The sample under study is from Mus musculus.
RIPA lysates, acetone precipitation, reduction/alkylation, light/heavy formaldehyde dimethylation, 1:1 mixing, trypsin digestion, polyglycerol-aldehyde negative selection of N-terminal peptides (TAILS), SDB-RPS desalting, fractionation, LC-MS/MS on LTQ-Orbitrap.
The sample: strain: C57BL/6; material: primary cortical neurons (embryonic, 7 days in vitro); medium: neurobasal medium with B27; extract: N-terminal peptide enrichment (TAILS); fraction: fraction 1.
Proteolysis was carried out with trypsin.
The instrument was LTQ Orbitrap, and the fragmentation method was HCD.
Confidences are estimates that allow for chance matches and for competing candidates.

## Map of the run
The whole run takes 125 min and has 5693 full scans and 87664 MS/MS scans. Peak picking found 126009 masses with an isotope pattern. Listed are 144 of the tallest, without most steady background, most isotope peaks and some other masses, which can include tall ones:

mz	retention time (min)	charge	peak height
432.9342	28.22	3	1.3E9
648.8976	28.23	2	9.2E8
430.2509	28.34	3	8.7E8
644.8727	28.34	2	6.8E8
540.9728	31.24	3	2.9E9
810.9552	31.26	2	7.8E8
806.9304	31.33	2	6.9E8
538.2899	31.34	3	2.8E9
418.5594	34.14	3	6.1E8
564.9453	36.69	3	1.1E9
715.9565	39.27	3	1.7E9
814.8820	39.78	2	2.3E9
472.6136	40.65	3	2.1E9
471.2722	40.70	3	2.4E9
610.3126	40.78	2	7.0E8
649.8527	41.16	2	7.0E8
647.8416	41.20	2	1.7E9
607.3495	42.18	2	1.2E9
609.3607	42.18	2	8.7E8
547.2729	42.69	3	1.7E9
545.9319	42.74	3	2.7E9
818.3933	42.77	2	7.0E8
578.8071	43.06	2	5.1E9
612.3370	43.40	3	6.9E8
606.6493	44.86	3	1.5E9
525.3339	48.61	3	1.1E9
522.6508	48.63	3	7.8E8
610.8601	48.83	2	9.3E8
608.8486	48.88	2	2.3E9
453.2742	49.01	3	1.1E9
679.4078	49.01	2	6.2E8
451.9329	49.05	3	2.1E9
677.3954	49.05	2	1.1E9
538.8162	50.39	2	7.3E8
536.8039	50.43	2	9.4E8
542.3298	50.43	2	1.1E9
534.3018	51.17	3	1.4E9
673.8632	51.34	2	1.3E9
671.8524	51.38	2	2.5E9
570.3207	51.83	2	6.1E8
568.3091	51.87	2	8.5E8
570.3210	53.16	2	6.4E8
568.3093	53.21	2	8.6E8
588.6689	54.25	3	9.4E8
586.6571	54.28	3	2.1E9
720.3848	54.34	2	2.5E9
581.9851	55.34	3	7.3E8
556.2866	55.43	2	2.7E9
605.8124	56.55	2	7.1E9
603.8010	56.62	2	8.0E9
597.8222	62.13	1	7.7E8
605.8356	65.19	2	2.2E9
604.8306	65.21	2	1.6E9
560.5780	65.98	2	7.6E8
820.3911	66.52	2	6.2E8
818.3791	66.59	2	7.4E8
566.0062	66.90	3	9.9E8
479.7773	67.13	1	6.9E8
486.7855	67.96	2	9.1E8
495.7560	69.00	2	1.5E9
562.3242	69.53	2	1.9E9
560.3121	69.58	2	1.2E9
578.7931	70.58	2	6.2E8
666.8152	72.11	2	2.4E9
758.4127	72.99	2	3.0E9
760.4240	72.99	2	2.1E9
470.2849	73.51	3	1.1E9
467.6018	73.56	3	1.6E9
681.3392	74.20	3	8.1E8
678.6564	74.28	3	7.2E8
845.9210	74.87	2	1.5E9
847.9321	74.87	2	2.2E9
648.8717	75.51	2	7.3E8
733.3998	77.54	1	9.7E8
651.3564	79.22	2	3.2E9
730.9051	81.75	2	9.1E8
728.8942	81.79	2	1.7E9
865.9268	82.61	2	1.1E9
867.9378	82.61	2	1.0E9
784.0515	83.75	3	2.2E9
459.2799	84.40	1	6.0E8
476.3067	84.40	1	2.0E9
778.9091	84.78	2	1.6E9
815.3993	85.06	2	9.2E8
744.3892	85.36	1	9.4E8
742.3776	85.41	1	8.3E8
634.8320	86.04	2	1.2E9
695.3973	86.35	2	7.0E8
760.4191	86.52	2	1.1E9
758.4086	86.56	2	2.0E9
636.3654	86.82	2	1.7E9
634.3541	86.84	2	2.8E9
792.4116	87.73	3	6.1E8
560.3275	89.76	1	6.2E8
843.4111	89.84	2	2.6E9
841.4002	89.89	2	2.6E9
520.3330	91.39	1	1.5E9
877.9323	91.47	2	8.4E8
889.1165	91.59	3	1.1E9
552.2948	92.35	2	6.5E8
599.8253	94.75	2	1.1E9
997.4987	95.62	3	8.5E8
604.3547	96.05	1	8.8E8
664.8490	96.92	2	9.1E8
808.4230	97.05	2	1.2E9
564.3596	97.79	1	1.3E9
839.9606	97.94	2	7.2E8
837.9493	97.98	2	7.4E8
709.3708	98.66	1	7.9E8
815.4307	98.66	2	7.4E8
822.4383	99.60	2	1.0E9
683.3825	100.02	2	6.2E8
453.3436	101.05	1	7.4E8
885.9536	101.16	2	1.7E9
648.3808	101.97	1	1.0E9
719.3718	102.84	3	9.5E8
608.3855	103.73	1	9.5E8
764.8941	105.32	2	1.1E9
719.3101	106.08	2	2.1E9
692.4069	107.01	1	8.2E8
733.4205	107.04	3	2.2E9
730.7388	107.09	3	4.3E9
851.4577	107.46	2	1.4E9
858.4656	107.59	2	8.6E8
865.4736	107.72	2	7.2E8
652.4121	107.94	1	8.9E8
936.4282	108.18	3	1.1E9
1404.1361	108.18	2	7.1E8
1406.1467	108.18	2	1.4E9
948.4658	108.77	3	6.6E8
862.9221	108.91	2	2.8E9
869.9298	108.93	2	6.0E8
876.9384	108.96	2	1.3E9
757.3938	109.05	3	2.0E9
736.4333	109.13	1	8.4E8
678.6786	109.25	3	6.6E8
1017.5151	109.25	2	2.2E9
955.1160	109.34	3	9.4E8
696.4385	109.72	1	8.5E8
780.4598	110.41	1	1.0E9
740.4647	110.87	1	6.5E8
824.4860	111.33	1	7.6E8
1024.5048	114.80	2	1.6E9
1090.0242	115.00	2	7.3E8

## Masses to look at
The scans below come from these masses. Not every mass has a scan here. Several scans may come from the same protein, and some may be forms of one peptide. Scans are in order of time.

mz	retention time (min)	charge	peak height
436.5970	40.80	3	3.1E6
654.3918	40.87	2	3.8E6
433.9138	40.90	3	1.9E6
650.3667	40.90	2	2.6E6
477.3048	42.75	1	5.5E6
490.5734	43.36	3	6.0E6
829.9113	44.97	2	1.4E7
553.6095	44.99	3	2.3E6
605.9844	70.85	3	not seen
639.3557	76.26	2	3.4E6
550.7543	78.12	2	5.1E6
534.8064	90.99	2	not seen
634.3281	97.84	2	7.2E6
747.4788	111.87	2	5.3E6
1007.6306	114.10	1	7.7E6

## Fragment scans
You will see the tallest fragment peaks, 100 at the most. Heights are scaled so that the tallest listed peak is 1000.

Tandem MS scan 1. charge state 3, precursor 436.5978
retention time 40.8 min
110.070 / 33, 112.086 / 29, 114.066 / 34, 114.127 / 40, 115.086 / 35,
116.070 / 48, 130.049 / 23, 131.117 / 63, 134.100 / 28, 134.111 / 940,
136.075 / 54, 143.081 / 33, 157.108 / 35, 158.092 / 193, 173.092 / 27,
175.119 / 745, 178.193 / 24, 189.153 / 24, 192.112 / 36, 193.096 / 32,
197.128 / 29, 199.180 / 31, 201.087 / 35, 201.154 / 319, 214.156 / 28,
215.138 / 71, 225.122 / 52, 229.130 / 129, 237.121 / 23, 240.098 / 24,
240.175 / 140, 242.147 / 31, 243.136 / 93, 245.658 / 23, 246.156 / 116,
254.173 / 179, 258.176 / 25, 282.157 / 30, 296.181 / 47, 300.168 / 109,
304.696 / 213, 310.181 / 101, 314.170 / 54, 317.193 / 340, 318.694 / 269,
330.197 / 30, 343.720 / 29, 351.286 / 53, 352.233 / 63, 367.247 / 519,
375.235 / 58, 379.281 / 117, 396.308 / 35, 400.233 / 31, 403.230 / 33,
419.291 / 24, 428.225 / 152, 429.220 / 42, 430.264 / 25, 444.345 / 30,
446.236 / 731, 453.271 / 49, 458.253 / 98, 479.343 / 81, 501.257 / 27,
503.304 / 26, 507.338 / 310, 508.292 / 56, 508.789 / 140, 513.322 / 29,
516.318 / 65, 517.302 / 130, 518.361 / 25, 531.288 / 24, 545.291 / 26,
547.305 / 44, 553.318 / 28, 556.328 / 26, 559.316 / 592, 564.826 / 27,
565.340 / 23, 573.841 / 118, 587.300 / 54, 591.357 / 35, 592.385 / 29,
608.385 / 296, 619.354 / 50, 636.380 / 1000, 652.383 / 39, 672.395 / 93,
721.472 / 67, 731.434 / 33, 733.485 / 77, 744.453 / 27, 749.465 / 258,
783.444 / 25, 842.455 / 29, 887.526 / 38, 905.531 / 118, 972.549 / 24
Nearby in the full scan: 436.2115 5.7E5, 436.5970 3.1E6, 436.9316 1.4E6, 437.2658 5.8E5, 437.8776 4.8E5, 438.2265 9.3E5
Annotated peaks: 175.119 (y1 +R), 246.156 (y2 +A), 317.193 (y3 +A), 446.236 (y4 +E), 559.316 (y5 +L), 379.281 (b3 +[+32.0564]-GK[+32.0564]E), 507.338 (b4 +Q), 254.173 (b4++), 636.380 (b5 +E), 318.694 (b5++), 749.465 (b6 +L), 375.235 (b6++), 157.108 (y1-H2O), 158.092 (y1-NH3), 229.130 (y2-NH3), 300.168 (y3-NH3), 428.225 (y4-H2O), 245.658 (b4-NH3++), 619.354 (b5-NH3), 310.181 (b5-NH3++), 351.286 (a3), 479.343 (a4), 608.385 (a5), 721.472 (a6), 115.086 (int(AA-CO)), 143.081 (int(AA)), 173.092 (int(EA-CO)), 201.087 (int(EA)), 215.138 (int(EL-CO)), 225.122 (int(EL-H2O)), 243.136 (int(EL)), 314.170 (int(LEA)), 547.305 (int(K[+32.0564]EQE)), 112.086 (imm R-NH3)
Candidates:
* [+32.0564]-GK[+32.0564]EQELLEAAR	good
Protein: Ankyrin repeat and SAM domain-containing protein 1A (Anks1a, P59672)

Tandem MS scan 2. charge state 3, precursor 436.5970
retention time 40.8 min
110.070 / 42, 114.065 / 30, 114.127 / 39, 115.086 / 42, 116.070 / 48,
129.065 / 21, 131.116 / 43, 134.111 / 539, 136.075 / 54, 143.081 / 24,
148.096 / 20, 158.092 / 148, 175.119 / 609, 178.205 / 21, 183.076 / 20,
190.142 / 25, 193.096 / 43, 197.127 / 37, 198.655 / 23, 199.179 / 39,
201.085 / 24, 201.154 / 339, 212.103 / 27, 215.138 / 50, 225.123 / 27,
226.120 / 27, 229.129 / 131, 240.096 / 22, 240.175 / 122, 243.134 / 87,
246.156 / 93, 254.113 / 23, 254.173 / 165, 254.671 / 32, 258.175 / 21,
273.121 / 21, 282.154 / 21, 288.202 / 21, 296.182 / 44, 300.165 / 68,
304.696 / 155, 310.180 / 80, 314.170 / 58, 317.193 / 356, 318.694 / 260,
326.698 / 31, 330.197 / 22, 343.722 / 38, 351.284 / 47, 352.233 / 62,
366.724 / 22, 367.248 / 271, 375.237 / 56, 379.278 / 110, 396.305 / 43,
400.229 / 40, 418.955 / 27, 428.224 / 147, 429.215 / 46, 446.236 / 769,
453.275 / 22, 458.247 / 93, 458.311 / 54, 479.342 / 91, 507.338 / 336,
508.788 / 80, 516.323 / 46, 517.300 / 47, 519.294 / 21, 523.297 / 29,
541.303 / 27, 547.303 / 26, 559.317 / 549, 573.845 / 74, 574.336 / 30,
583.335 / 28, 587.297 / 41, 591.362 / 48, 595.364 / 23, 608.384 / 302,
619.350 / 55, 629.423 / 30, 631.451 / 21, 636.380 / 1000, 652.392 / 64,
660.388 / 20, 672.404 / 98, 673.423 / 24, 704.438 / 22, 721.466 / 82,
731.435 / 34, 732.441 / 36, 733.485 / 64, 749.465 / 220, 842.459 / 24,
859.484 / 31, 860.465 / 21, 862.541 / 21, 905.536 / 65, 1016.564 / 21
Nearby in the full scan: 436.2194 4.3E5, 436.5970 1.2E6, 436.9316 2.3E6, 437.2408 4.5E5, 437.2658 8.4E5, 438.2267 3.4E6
The same precursor as scan 1 and at about the same time. Recurring here: that scan's b5++, b6, b6++, y1, y2, y3, y4 and y5.
Annotated peaks: 175.119 (y1 +R), 246.156 (y2 +A), 317.193 (y3 +A), 446.236 (y4 +E), 559.317 (y5 +L), 672.404 (y6 +L), 379.278 (b3 +[+32.0564]-GK[+32.0564]E), 190.142 (b3++), 507.338 (b4 +Q), 254.173 (b4++), 636.380 (b5 +E), 318.694 (b5++), 749.465 (b6 +L), 375.237 (b6++), 862.541 (b7 +L), 158.092 (y1-NH3), 229.129 (y2-NH3), 300.165 (y3-NH3), 428.224 (y4-H2O), 619.350 (b5-NH3), 310.180 (b5-NH3++), 732.441 (b6-NH3), 366.724 (b6-NH3++), 351.284 (a3), 479.342 (a4), 608.384 (a5), 721.466 (a6), 115.086 (int(AA-CO)), 143.081 (int(AA)), 183.076 (int(EA-H2O)), 201.085 (int(EA)), 215.138 (int(EL-CO)), 225.123 (int(EL-H2O)), 243.134 (int(EL)), 314.170 (int(LEA)), 547.303 (int(K[+32.0564]EQE))
Candidates:
* [+32.0564]-GK[+32.0564]EQELLEAAR	good
Protein: Ankyrin repeat and SAM domain-containing protein 1A (Anks1a, P59672)

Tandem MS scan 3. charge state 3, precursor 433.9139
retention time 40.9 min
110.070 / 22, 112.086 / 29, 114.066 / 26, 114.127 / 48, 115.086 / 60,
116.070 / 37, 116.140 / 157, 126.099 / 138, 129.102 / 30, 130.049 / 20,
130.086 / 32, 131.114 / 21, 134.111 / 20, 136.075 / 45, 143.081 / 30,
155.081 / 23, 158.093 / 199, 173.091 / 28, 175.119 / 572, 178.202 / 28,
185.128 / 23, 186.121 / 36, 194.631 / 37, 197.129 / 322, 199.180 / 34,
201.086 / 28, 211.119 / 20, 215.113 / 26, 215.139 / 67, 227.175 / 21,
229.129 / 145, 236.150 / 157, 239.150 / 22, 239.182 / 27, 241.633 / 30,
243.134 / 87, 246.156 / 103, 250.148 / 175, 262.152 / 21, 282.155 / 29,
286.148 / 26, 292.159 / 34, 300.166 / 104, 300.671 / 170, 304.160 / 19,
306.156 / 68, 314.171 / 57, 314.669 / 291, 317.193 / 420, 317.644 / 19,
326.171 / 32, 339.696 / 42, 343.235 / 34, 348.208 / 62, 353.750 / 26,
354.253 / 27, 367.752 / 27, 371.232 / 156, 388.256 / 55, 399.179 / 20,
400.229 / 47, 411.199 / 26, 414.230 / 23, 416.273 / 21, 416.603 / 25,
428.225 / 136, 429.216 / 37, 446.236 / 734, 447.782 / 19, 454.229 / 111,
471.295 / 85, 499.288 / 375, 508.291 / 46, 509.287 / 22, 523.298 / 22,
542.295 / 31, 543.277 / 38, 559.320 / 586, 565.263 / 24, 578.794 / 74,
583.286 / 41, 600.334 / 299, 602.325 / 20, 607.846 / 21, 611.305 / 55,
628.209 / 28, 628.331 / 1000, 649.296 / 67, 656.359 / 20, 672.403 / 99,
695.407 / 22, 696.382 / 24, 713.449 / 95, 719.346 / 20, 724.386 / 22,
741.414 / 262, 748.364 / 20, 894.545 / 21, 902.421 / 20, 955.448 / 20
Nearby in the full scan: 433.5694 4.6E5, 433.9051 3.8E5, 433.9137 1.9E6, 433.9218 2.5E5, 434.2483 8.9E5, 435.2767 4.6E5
Compared with scan 2, this peptide measures about 8.05 Da lighter. Recurring here: scan 2's y1, y2, y3, y4, y5 and y6. Shifted by that mass, divided by the ion's charge: scan 2's b3 to 371.232, b3++ to 186.121, b4 to 499.288, b4++ to 250.148, b5 to 628.331.
Annotated peaks: 175.119 (y1 +R), 246.156 (y2 +A), 317.193 (y3 +A), 446.236 (y4 +E), 559.320 (y5 +L), 672.403 (y6 +L), 607.846 (y10++), 371.232 (b3 +[+28.0313]-GK[+28.0313]E), 186.121 (b3++), 499.288 (b4 +Q), 250.148 (b4++), 628.331 (b5 +E), 314.669 (b5++), 741.414 (b6 +L), 158.093 (y1-NH3), 229.129 (y2-NH3), 300.166 (y3-NH3), 428.225 (y4-H2O), 542.295 (y5-NH3), 241.633 (b4-NH3++), 611.305 (b5-NH3), 306.156 (b5-NH3++), 724.386 (b6-NH3), 343.235 (a3), 471.295 (a4), 600.334 (a5), 115.086 (int(AA-CO)), 143.081 (int(AA)), 173.091 (int(EA-CO)), 199.180 (int(LL-CO)), 201.086 (int(EA)), 215.139 (int(EL-CO)), 227.175 (int(LL)), 243.134 (int(EL)), 314.171 (int(LEA)), 543.277 (int(K[+28.0313]EQE)), 112.086 (imm R-NH3)
Candidates:
* [+28.0313]-GK[+28.0313]EQELLEAAR	good
Protein: Ankyrin repeat and SAM domain-containing protein 1A (Anks1a, P59672)

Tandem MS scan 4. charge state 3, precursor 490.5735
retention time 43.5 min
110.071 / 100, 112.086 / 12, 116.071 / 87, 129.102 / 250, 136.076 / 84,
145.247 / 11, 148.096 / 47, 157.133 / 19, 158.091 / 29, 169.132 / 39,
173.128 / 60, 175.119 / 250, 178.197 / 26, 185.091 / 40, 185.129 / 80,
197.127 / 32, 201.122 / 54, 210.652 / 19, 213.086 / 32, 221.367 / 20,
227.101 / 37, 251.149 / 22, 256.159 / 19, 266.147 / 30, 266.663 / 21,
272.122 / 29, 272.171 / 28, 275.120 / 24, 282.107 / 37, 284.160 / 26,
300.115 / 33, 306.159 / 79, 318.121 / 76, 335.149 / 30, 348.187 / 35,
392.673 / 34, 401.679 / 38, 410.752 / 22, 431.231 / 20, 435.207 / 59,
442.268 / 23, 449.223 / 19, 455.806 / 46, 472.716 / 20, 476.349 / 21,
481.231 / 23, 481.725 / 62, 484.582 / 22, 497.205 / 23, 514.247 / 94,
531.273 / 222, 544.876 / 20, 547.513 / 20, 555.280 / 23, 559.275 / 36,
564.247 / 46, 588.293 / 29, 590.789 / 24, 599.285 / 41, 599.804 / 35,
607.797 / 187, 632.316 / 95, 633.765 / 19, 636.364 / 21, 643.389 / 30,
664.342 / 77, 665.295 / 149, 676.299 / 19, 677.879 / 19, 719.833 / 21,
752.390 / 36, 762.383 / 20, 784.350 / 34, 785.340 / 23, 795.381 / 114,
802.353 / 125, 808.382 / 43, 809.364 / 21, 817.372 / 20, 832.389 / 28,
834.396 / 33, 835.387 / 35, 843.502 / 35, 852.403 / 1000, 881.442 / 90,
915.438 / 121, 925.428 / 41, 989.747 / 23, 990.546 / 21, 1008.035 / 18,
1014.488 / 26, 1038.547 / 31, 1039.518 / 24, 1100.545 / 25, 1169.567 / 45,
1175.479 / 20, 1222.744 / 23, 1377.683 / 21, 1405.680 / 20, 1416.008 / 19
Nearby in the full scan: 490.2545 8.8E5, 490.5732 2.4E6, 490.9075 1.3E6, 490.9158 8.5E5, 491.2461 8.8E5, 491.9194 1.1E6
Annotated peaks: 175.119 (y1 +R), 306.159 (y2 +M), 435.207 (y3 +E), 564.247 (y4 +E), 665.295 (y5 +T), 802.353 (y6 +H), 401.679 (y6++), 915.438 (y7 +L), 599.804 (y10++ +PSV), 272.122 (b2 +[+28.0313]-QD), 555.280 (b5 +PSV), 158.091 (y1-NH3), 784.350 (y6-H2O), 392.673 (y6-H2O++), 449.223 (y7-H2O++), 590.789 (y10-H2O++), 129.102 (a1), 284.160 (int(PSV)), 110.071 (imm H), 112.086 (imm R-NH3)
Candidates:
* [+28.0313]-QDPSVLHTEEMR	good
Protein: Hsc70-interacting protein (St13, Q99L47)

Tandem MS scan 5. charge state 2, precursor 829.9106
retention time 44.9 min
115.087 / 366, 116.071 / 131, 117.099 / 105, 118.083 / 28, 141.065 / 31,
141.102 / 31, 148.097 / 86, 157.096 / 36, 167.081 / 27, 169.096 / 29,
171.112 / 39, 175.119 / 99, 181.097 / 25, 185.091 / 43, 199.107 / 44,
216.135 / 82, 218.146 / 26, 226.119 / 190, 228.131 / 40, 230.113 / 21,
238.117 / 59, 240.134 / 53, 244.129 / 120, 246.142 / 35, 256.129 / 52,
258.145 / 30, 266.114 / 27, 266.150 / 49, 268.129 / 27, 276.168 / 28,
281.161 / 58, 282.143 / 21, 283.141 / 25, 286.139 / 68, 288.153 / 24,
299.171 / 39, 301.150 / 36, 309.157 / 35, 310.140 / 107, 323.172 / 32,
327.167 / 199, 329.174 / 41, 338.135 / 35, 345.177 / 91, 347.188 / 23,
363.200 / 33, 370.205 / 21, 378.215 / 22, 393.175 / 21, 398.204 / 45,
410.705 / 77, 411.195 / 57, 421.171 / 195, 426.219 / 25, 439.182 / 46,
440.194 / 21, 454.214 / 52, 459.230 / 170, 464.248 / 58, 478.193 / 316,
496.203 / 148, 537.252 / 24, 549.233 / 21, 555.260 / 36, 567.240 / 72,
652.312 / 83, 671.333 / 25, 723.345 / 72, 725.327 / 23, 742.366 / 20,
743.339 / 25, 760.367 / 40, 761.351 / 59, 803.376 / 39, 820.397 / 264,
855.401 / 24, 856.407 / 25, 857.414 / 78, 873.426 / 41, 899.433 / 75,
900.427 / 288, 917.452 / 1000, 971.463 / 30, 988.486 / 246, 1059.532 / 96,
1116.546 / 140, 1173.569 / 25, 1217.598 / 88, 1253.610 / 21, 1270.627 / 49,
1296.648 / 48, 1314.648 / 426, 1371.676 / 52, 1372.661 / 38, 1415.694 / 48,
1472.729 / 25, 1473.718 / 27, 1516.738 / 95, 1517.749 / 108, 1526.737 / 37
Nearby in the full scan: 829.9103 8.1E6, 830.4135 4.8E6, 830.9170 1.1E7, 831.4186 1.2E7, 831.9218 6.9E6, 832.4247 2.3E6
Annotated peaks: 175.119 (y1 +R), 276.168 (y2 +T), 363.200 (y3 +S), 464.248 (y4 +T), 652.312 (y6 +GM), 723.345 (y7 +A), 820.397 (y8 +P), 410.705 (y8++), 917.452 (y9 +P), 459.230 (y9++), 988.486 (y10 +A), 1059.532 (y11 +A), 1116.546 (y12 +G), 1217.598 (y13 +T), 1314.648 (y14 +P), 1415.694 (y15 +T), 1516.738 (y16 +T), 244.129 (b2 +[+28.0313]-NT), 345.177 (b3 +T), 671.333 (b7), 742.366 (b8 +A), 803.376 (y8-NH3), 899.433 (y9-H2O), 900.427 (y9-NH3), 971.463 (y10-NH3), 226.119 (b2-H2O), 327.167 (b3-H2O), 115.087 (a1), 216.135 (a2), 141.102 (int(AP-CO)), 169.096 (int(AP)), 171.112 (int(TP-CO)), 181.097 (int(TP-H2O)), 199.107 (int(TP)), 230.113 (int(TGA)), 238.117 (int(PTG-H2O)), 240.134 (int(AAP)), 256.129 (int(PTG)), 266.150 (int(APP)), 301.150 (int(TGAA)), 323.172 (int(PPAG)), 398.204 (int(PTGAA)), 454.214 (int(PPAGM)), 555.260 (int(PPAGMT)), 1517.749 (y16 13C)
Candidates:
* [+28.0313]-NTTPTGAAPPAGMTSTR	good
Protein: Isoform 4 of Microtubule-associated protein 4 (Map4, P27546-4) (or a close relative)

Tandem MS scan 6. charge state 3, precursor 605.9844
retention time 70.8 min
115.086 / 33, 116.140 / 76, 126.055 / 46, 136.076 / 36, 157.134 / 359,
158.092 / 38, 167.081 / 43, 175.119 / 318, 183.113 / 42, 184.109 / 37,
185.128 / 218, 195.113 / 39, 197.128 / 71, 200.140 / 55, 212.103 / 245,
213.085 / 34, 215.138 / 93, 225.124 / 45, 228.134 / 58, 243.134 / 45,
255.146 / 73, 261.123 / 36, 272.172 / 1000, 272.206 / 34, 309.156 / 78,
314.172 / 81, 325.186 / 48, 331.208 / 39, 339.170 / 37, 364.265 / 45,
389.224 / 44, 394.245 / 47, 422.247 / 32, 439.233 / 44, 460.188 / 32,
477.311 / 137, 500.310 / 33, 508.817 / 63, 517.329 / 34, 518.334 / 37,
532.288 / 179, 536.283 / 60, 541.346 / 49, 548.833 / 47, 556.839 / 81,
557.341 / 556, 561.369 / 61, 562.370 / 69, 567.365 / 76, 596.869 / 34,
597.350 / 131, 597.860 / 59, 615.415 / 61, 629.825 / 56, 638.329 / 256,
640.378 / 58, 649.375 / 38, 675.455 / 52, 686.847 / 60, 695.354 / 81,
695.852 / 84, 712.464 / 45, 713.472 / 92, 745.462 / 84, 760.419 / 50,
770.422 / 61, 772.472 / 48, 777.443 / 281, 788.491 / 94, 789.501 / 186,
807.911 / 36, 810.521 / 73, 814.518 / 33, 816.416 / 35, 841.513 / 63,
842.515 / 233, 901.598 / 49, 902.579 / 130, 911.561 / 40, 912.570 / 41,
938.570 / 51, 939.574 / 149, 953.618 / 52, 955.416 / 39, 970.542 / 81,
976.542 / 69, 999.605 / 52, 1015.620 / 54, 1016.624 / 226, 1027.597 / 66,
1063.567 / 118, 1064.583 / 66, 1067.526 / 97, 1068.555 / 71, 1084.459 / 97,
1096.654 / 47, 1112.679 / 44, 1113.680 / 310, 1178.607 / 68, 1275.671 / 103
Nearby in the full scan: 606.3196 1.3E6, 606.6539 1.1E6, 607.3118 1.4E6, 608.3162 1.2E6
Annotated peaks: 175.119 (y1 +R), 517.329 (y3 +K[+28.0313]W), 777.443 (y5 +PY), 389.224 (y5++), 976.542 (y7 +AQ), 1063.567 (y8 +S), 532.288 (y8++), 1178.607 (y9 +D), 1275.671 (y10 +P), 638.329 (y10++), 695.354 (y11++ +N), 816.416 (y13++ +EI), 185.128 (b2 +AI), 314.172 (b3 +E), 158.092 (y1-NH3), 760.419 (y5-NH3), 629.825 (y10-NH3++), 686.847 (y11-NH3++), 807.911 (y13-NH3++), 157.134 (a2), 325.186 (int(INP)), 136.076 (imm Y), 695.852 (y11++ 13C)
Candidates:
* AIEINPDSAQPYK[+28.0313]WR	good
Protein: Hsc70-interacting protein (St13, Q99L47)

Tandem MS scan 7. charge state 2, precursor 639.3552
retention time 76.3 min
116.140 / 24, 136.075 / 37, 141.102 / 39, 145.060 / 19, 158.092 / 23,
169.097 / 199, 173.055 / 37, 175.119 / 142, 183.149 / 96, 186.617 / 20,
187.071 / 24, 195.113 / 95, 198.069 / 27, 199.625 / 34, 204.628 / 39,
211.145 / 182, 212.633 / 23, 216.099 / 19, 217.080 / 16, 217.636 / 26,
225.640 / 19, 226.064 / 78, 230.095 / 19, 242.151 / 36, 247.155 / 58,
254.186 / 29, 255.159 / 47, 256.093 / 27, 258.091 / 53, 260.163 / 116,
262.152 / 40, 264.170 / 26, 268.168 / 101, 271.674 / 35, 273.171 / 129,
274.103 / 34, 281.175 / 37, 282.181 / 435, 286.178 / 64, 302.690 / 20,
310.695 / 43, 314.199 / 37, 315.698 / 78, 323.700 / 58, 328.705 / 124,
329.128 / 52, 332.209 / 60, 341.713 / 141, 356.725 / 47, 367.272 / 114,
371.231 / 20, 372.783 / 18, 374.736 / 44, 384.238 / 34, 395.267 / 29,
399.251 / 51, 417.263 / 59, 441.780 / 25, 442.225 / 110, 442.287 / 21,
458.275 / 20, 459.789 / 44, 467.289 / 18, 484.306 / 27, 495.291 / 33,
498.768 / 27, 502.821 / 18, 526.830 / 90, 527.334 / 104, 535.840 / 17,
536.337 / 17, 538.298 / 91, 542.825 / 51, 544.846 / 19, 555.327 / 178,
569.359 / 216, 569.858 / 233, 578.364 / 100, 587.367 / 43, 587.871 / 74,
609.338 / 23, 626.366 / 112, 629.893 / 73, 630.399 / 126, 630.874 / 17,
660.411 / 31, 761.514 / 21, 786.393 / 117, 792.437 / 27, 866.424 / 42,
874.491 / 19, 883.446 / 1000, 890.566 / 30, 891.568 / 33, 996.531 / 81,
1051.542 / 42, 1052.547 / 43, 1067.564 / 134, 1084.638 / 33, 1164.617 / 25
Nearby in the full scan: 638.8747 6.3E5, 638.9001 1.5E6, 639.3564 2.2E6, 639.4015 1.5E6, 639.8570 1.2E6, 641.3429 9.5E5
Annotated peaks: 175.119 (y1 +R), 458.275 (y4 +PSV), 555.327 (y5 +P), 626.366 (y6 +A), 786.393 (y7 +C[+57.0215]), 883.446 (y8 +P), 442.225 (y8++), 996.531 (y9 +L), 498.768 (y9++), 1067.564 (y10 +A), 1164.617 (y11 +P), 211.145 (b2 +LP), 282.181 (b3 +A), 395.267 (b4 +L), 158.092 (y1-NH3), 538.298 (y5-NH3), 609.338 (y6-NH3), 866.424 (y8-NH3), 264.170 (b3-H2O), 183.149 (a2), 254.186 (a3), 367.272 (a4), 141.102 (int(PA-CO)), 169.097 (int(PA)), 195.113 (int(PP)), 230.095 (int(PC[+57.0215]-CO)), 258.091 (int(PC[+57.0215])), 329.128 (int(PC[+57.0215]A))
Candidates:
* LPALPC[+57.0215]APPSVR	firm
Protein: Immunoglobulin superfamily containing leucine-rich repeat protein 2 (Islr2, Q5RKR3)

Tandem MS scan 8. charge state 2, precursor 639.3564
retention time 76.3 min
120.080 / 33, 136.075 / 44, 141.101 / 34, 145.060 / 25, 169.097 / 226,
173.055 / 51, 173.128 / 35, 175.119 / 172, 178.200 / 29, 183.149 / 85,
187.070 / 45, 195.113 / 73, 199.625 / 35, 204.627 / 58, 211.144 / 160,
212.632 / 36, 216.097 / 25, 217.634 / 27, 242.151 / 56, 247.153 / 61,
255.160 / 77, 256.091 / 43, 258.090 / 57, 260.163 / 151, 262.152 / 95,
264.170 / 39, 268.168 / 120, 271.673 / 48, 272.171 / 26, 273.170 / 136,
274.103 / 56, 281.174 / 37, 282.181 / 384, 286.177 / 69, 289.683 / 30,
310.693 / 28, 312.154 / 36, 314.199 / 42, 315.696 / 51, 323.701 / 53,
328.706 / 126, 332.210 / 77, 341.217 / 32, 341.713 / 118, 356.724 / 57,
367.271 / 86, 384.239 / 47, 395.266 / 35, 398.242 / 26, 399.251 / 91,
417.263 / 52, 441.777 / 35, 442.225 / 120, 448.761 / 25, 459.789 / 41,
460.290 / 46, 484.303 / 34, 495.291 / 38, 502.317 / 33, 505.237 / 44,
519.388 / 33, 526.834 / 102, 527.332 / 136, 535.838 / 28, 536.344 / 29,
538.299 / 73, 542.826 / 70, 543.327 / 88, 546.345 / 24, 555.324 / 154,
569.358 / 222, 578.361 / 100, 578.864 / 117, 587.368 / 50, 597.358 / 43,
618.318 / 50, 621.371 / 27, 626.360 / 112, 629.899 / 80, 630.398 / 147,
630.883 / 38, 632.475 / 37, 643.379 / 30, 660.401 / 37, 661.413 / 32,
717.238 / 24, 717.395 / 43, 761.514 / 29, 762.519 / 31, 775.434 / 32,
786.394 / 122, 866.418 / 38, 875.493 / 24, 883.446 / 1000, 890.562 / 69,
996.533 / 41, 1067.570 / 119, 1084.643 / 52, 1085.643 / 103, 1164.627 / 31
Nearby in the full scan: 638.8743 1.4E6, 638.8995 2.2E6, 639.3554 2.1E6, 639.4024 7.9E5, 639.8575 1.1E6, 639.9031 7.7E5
The same precursor as scan 7 and at about the same time. Shared peaks include scan 7's y5, y6, y7, y8, y8++, y9, y10 and y11.
Annotated peaks: 175.119 (y1 +R), 555.324 (y5), 626.360 (y6 +A), 786.394 (y7 +C[+57.0215]), 883.446 (y8 +P), 442.225 (y8++), 996.533 (y9 +L), 1067.570 (y10 +A), 1164.627 (y11 +P), 211.144 (b2 +LP), 282.181 (b3 +A), 395.266 (b4 +L), 538.299 (y5-NH3), 866.418 (y8-NH3), 264.170 (b3-H2O), 183.149 (a2), 367.271 (a4)
Candidates:
* LPALPC[+57.0215]APPSVR	firm
Protein: Immunoglobulin superfamily containing leucine-rich repeat protein 2 (Islr2, Q5RKR3)

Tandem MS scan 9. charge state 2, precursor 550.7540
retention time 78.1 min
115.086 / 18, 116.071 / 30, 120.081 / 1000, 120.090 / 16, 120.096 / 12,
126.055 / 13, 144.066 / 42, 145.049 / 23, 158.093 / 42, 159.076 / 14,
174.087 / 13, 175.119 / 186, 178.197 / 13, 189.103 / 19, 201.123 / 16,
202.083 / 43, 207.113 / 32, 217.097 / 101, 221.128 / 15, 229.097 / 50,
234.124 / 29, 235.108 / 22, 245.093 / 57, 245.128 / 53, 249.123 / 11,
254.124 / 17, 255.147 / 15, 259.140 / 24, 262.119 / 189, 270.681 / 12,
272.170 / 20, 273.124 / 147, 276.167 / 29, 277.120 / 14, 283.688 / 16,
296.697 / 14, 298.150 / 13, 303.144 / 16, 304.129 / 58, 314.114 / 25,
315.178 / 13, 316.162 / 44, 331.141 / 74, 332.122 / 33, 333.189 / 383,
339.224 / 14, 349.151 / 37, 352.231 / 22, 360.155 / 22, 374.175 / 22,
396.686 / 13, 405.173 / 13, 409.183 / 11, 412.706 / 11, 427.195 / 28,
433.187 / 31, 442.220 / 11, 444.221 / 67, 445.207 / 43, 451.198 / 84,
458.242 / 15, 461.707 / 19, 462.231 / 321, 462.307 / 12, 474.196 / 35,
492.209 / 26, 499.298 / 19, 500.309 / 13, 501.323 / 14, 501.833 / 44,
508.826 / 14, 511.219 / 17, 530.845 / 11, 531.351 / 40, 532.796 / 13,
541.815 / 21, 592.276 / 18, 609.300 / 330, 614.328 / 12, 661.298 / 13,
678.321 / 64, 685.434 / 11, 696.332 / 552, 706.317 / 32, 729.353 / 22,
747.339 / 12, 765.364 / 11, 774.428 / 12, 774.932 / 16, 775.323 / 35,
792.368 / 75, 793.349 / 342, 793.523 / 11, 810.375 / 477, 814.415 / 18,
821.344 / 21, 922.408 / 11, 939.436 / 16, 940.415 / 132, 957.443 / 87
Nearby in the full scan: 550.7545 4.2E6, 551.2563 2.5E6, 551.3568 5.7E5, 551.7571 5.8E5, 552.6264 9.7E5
Annotated peaks: 175.119 (y1 +R), 276.167 (y2 +T), 333.189 (y3 +G), 462.231 (y4 +E), 609.300 (y5 +F), 696.332 (y6 +S), 810.375 (y7 +N), 957.443 (y8 +F), 144.066 (b1 +[+42.0106]-T), 405.173 (b3 +FN), 492.209 (b4 +S), 158.093 (y1-NH3), 259.140 (y2-NH3), 315.178 (y3-H2O), 316.162 (y3-NH3), 444.221 (y4-H2O), 445.207 (y4-NH3), 592.276 (y5-NH3), 678.321 (y6-H2O), 792.368 (y7-H2O), 793.349 (y7-NH3), 396.686 (y7-H2O++), 939.436 (y8-H2O), 940.415 (y8-NH3), 273.124 (b2-H2O), 474.196 (b4-H2O), 116.071 (a1), 159.076 (int(GT)), 174.087 (int(NS-CO)), 202.083 (int(NS)), 207.113 (int(SF-CO)), 217.097 (int(SF-H2O)), 234.124 (int(FN-CO)), 235.108 (int(SF)), 249.123 (int(FE-CO)), 262.119 (int(FN)), 277.120 (int(FE)), 331.141 (int(FNS-H2O)), 349.151 (int(FNS)), 120.081 (imm F)
Candidates:
* [+42.0106]-TFNSFEGTR	firm
Protein: E3 ubiquitin-protein ligase XIAP (Xiap, Q60989)

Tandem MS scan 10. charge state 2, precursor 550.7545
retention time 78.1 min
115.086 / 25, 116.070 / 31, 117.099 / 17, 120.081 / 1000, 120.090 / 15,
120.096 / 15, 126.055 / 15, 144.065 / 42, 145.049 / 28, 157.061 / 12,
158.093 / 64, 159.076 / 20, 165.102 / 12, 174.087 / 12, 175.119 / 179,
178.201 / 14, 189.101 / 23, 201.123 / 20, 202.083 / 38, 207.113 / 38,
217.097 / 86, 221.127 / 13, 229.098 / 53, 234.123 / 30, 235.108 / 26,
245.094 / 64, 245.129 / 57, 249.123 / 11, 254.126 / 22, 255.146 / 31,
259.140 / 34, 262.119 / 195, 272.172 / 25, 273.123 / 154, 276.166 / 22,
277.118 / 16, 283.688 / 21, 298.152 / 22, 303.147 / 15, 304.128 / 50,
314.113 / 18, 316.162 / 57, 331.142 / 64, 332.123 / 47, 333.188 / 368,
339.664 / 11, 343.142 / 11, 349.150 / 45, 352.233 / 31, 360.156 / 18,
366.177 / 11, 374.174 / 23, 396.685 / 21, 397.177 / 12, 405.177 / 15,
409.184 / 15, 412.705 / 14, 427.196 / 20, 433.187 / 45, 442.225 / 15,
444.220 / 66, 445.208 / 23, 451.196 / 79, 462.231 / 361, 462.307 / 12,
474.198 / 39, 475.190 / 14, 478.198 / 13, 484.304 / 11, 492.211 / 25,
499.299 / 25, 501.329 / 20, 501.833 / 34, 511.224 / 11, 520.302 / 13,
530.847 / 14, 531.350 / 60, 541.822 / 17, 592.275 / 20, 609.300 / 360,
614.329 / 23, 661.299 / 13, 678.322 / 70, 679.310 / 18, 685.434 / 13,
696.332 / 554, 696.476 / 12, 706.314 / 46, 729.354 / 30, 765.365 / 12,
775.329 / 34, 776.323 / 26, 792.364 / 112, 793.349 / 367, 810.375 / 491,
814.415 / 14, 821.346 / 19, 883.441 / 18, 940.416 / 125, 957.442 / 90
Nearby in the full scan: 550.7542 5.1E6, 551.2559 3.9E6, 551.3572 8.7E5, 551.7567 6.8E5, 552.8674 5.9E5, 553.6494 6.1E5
The same precursor as scan 9 and at about the same time. Recurring here: that scan's y1, y2, y3, y4, y5, y6, y7 and y8.
Annotated peaks: 175.119 (y1 +R), 276.166 (y2 +T), 333.188 (y3 +G), 462.231 (y4 +E), 609.300 (y5 +F), 696.332 (y6 +S), 810.375 (y7 +N), 957.442 (y8 +F), 144.065 (b1 +[+42.0106]-T), 405.177 (b3 +FN), 492.211 (b4 +S), 158.093 (y1-NH3), 259.140 (y2-NH3), 316.162 (y3-NH3), 444.220 (y4-H2O), 445.208 (y4-NH3), 592.275 (y5-NH3), 678.322 (y6-H2O), 679.310 (y6-NH3), 339.664 (y6-H2O++), 792.364 (y7-H2O), 793.349 (y7-NH3), 396.685 (y7-H2O++), 397.177 (y7-NH3++), 940.416 (y8-NH3), 273.123 (b2-H2O), 474.198 (b4-H2O), 116.070 (a1), 159.076 (int(GT)), 174.087 (int(NS-CO)), 202.083 (int(NS)), 207.113 (int(SF-CO)), 217.097 (int(SF-H2O)), 234.123 (int(FN-CO)), 235.108 (int(SF)), 249.123 (int(FE-CO)), 262.119 (int(FN)), 277.118 (int(FE)), 331.142 (int(FNS-H2O)), 349.150 (int(FNS)), 120.081 (imm F)
Candidates:
* [+42.0106]-TFNSFEGTR	firm
Protein: E3 ubiquitin-protein ligase XIAP (Xiap, Q60989)

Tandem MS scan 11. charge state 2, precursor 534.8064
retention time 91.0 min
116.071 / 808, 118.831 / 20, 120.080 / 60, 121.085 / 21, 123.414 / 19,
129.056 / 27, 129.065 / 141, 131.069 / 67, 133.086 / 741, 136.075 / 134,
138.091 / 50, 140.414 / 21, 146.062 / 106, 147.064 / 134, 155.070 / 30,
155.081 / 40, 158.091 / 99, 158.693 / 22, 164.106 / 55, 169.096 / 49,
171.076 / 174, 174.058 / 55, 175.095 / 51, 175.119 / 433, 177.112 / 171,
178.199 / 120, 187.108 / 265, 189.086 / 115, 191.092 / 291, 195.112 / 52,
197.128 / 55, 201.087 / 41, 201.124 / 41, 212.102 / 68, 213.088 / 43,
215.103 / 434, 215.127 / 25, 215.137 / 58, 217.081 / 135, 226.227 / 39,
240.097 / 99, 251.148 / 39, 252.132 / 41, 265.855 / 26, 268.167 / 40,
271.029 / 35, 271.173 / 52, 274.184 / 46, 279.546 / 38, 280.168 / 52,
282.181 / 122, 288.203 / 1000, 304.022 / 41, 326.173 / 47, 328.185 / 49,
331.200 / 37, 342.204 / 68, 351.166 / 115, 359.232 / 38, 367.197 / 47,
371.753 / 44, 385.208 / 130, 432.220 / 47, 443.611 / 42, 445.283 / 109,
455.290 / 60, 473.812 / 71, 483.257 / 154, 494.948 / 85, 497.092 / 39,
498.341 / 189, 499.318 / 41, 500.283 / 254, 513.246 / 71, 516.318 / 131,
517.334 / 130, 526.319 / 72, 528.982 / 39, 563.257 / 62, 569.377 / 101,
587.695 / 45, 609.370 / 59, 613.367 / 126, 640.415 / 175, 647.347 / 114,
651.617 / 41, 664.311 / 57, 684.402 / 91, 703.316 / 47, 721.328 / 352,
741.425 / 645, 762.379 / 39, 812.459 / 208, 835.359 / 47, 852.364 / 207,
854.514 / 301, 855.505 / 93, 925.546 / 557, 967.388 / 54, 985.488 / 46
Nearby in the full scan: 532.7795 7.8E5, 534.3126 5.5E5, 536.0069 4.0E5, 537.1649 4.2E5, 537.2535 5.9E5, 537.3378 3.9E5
Annotated peaks: 175.119 (y1 +R), 288.203 (y2 +L), 500.283 (y4 +PD), 613.367 (y5 +L), 684.402 (y6 +A), 741.425 (y7 +G), 854.514 (y8 +L), 925.546 (y9 +A), 215.103 (b2 +[+28.0313]-DA), 328.185 (b3 +L), 385.208 (b4 +G), 158.091 (y1-NH3), 271.173 (y2-NH3), 483.257 (y4-NH3), 367.197 (b4-H2O), 116.071 (a1), 187.108 (a2), 129.065 (int(GA)), 213.088 (int(PD)), 282.181 (int(ALP)), 326.173 (int(LPD))
Candidates:
* [+28.0313]-DALGALPDLR	good
Protein: Immunoglobulin superfamily containing leucine-rich repeat protein 2 (Islr2, Q5RKR3)

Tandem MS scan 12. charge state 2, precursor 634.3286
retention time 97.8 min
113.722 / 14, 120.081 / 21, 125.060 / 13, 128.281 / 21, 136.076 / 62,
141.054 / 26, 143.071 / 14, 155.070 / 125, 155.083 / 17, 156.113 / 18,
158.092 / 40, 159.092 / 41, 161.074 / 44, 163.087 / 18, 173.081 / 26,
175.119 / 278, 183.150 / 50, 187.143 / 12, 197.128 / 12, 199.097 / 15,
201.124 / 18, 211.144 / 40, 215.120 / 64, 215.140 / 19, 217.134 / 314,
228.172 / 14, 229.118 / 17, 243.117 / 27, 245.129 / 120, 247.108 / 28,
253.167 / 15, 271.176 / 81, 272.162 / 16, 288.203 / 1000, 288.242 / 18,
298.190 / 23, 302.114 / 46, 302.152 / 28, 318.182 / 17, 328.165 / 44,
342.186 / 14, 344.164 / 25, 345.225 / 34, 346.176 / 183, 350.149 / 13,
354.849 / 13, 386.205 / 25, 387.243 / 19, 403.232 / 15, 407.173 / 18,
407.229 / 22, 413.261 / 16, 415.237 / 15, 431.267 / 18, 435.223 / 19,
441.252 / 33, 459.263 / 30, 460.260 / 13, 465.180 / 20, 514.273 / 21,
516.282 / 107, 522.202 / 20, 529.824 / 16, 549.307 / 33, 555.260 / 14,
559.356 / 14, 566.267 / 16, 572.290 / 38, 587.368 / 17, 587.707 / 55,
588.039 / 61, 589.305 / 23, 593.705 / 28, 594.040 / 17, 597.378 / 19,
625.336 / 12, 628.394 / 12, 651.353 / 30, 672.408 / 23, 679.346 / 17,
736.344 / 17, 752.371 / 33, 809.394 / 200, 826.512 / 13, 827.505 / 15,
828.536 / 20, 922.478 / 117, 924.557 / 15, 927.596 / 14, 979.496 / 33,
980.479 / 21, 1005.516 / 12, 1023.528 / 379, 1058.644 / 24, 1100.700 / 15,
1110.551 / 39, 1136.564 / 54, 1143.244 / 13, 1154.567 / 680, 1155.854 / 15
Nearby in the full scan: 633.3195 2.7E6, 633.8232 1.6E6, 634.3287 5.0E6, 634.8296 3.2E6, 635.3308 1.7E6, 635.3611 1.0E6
Annotated peaks: 175.119 (y1 +R), 288.203 (y2 +I), 403.232 (y3 +D), 589.305 (y4 +W), 752.371 (y5 +Y), 809.394 (y6 +G), 922.478 (y7 +L), 247.108 (b2 +[+28.0313]-SM), 346.176 (b3 +V), 459.263 (b4 +L), 516.282 (b5 +G), 679.346 (b6 +Y), 158.092 (y1-NH3), 271.176 (y2-NH3), 386.205 (y3-NH3), 572.290 (y4-NH3), 328.165 (b3-H2O), 441.252 (b4-H2O), 318.182 (a3), 431.267 (a4), 651.353 (a6), 201.124 (int(DI-CO)), 229.118 (int(DI)), 302.114 (int(WD)), 350.149 (int(YW)), 407.173 (int(GYW)), 136.076 (imm Y), 159.092 (imm W)
Candidates:
* [+28.0313]-SMVLGYWDIR	good
Protein: Glutathione S-transferase Mu 5 (Gstm5, P48774)

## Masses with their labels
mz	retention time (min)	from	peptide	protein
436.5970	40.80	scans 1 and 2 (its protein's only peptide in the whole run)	[+32.0564]-GK[+32.0564]EQELLEAAR	Anks1a (rests on one peptide)
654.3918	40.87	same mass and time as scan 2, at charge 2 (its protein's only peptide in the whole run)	[+32.0564]-GK[+32.0564]EQELLEAAR	Anks1a (rests on one peptide)
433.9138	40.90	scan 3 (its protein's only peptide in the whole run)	[+28.0313]-GK[+28.0313]EQELLEAAR	Anks1a (rests on one peptide)
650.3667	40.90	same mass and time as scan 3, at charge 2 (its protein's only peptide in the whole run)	[+28.0313]-GK[+28.0313]EQELLEAAR	Anks1a (rests on one peptide)
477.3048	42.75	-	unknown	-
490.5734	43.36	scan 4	[+28.0313]-QDPSVLHTEEMR	St13
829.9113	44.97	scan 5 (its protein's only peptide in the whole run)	[+28.0313]-NTTPTGAAPPAGMTSTR	Map4 (or a close relative) (rests on one peptide)
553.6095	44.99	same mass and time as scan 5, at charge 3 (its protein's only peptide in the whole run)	[+28.0313]-NTTPTGAAPPAGMTSTR	Map4 (or a close relative) (rests on one peptide)
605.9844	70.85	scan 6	AIEINPDSAQPYK[+28.0313]WR	St13
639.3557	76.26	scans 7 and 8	LPALPC[+57.0215]APPSVR	Islr2
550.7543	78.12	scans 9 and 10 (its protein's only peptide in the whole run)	[+42.0106]-TFNSFEGTR	Xiap (rests on one peptide)
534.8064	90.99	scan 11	[+28.0313]-DALGALPDLR	Islr2
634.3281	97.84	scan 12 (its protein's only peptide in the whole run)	[+28.0313]-SMVLGYWDIR	Gstm5 (rests on one peptide)
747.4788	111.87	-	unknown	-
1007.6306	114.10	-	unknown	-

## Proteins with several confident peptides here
- Scans 4 and 6: 2 peptides of Hsc70-interacting protein (St13, Q99L47). These scans cover residues 18-29 and 173-187 of its 371 residues.
- Scans 7, 8 and 11: 2 peptides of Immunoglobulin superfamily containing leucine-rich repeat protein 2 (Islr2, Q5RKR3). These scans cover residues 141-150 and 225-236 of its 745 residues.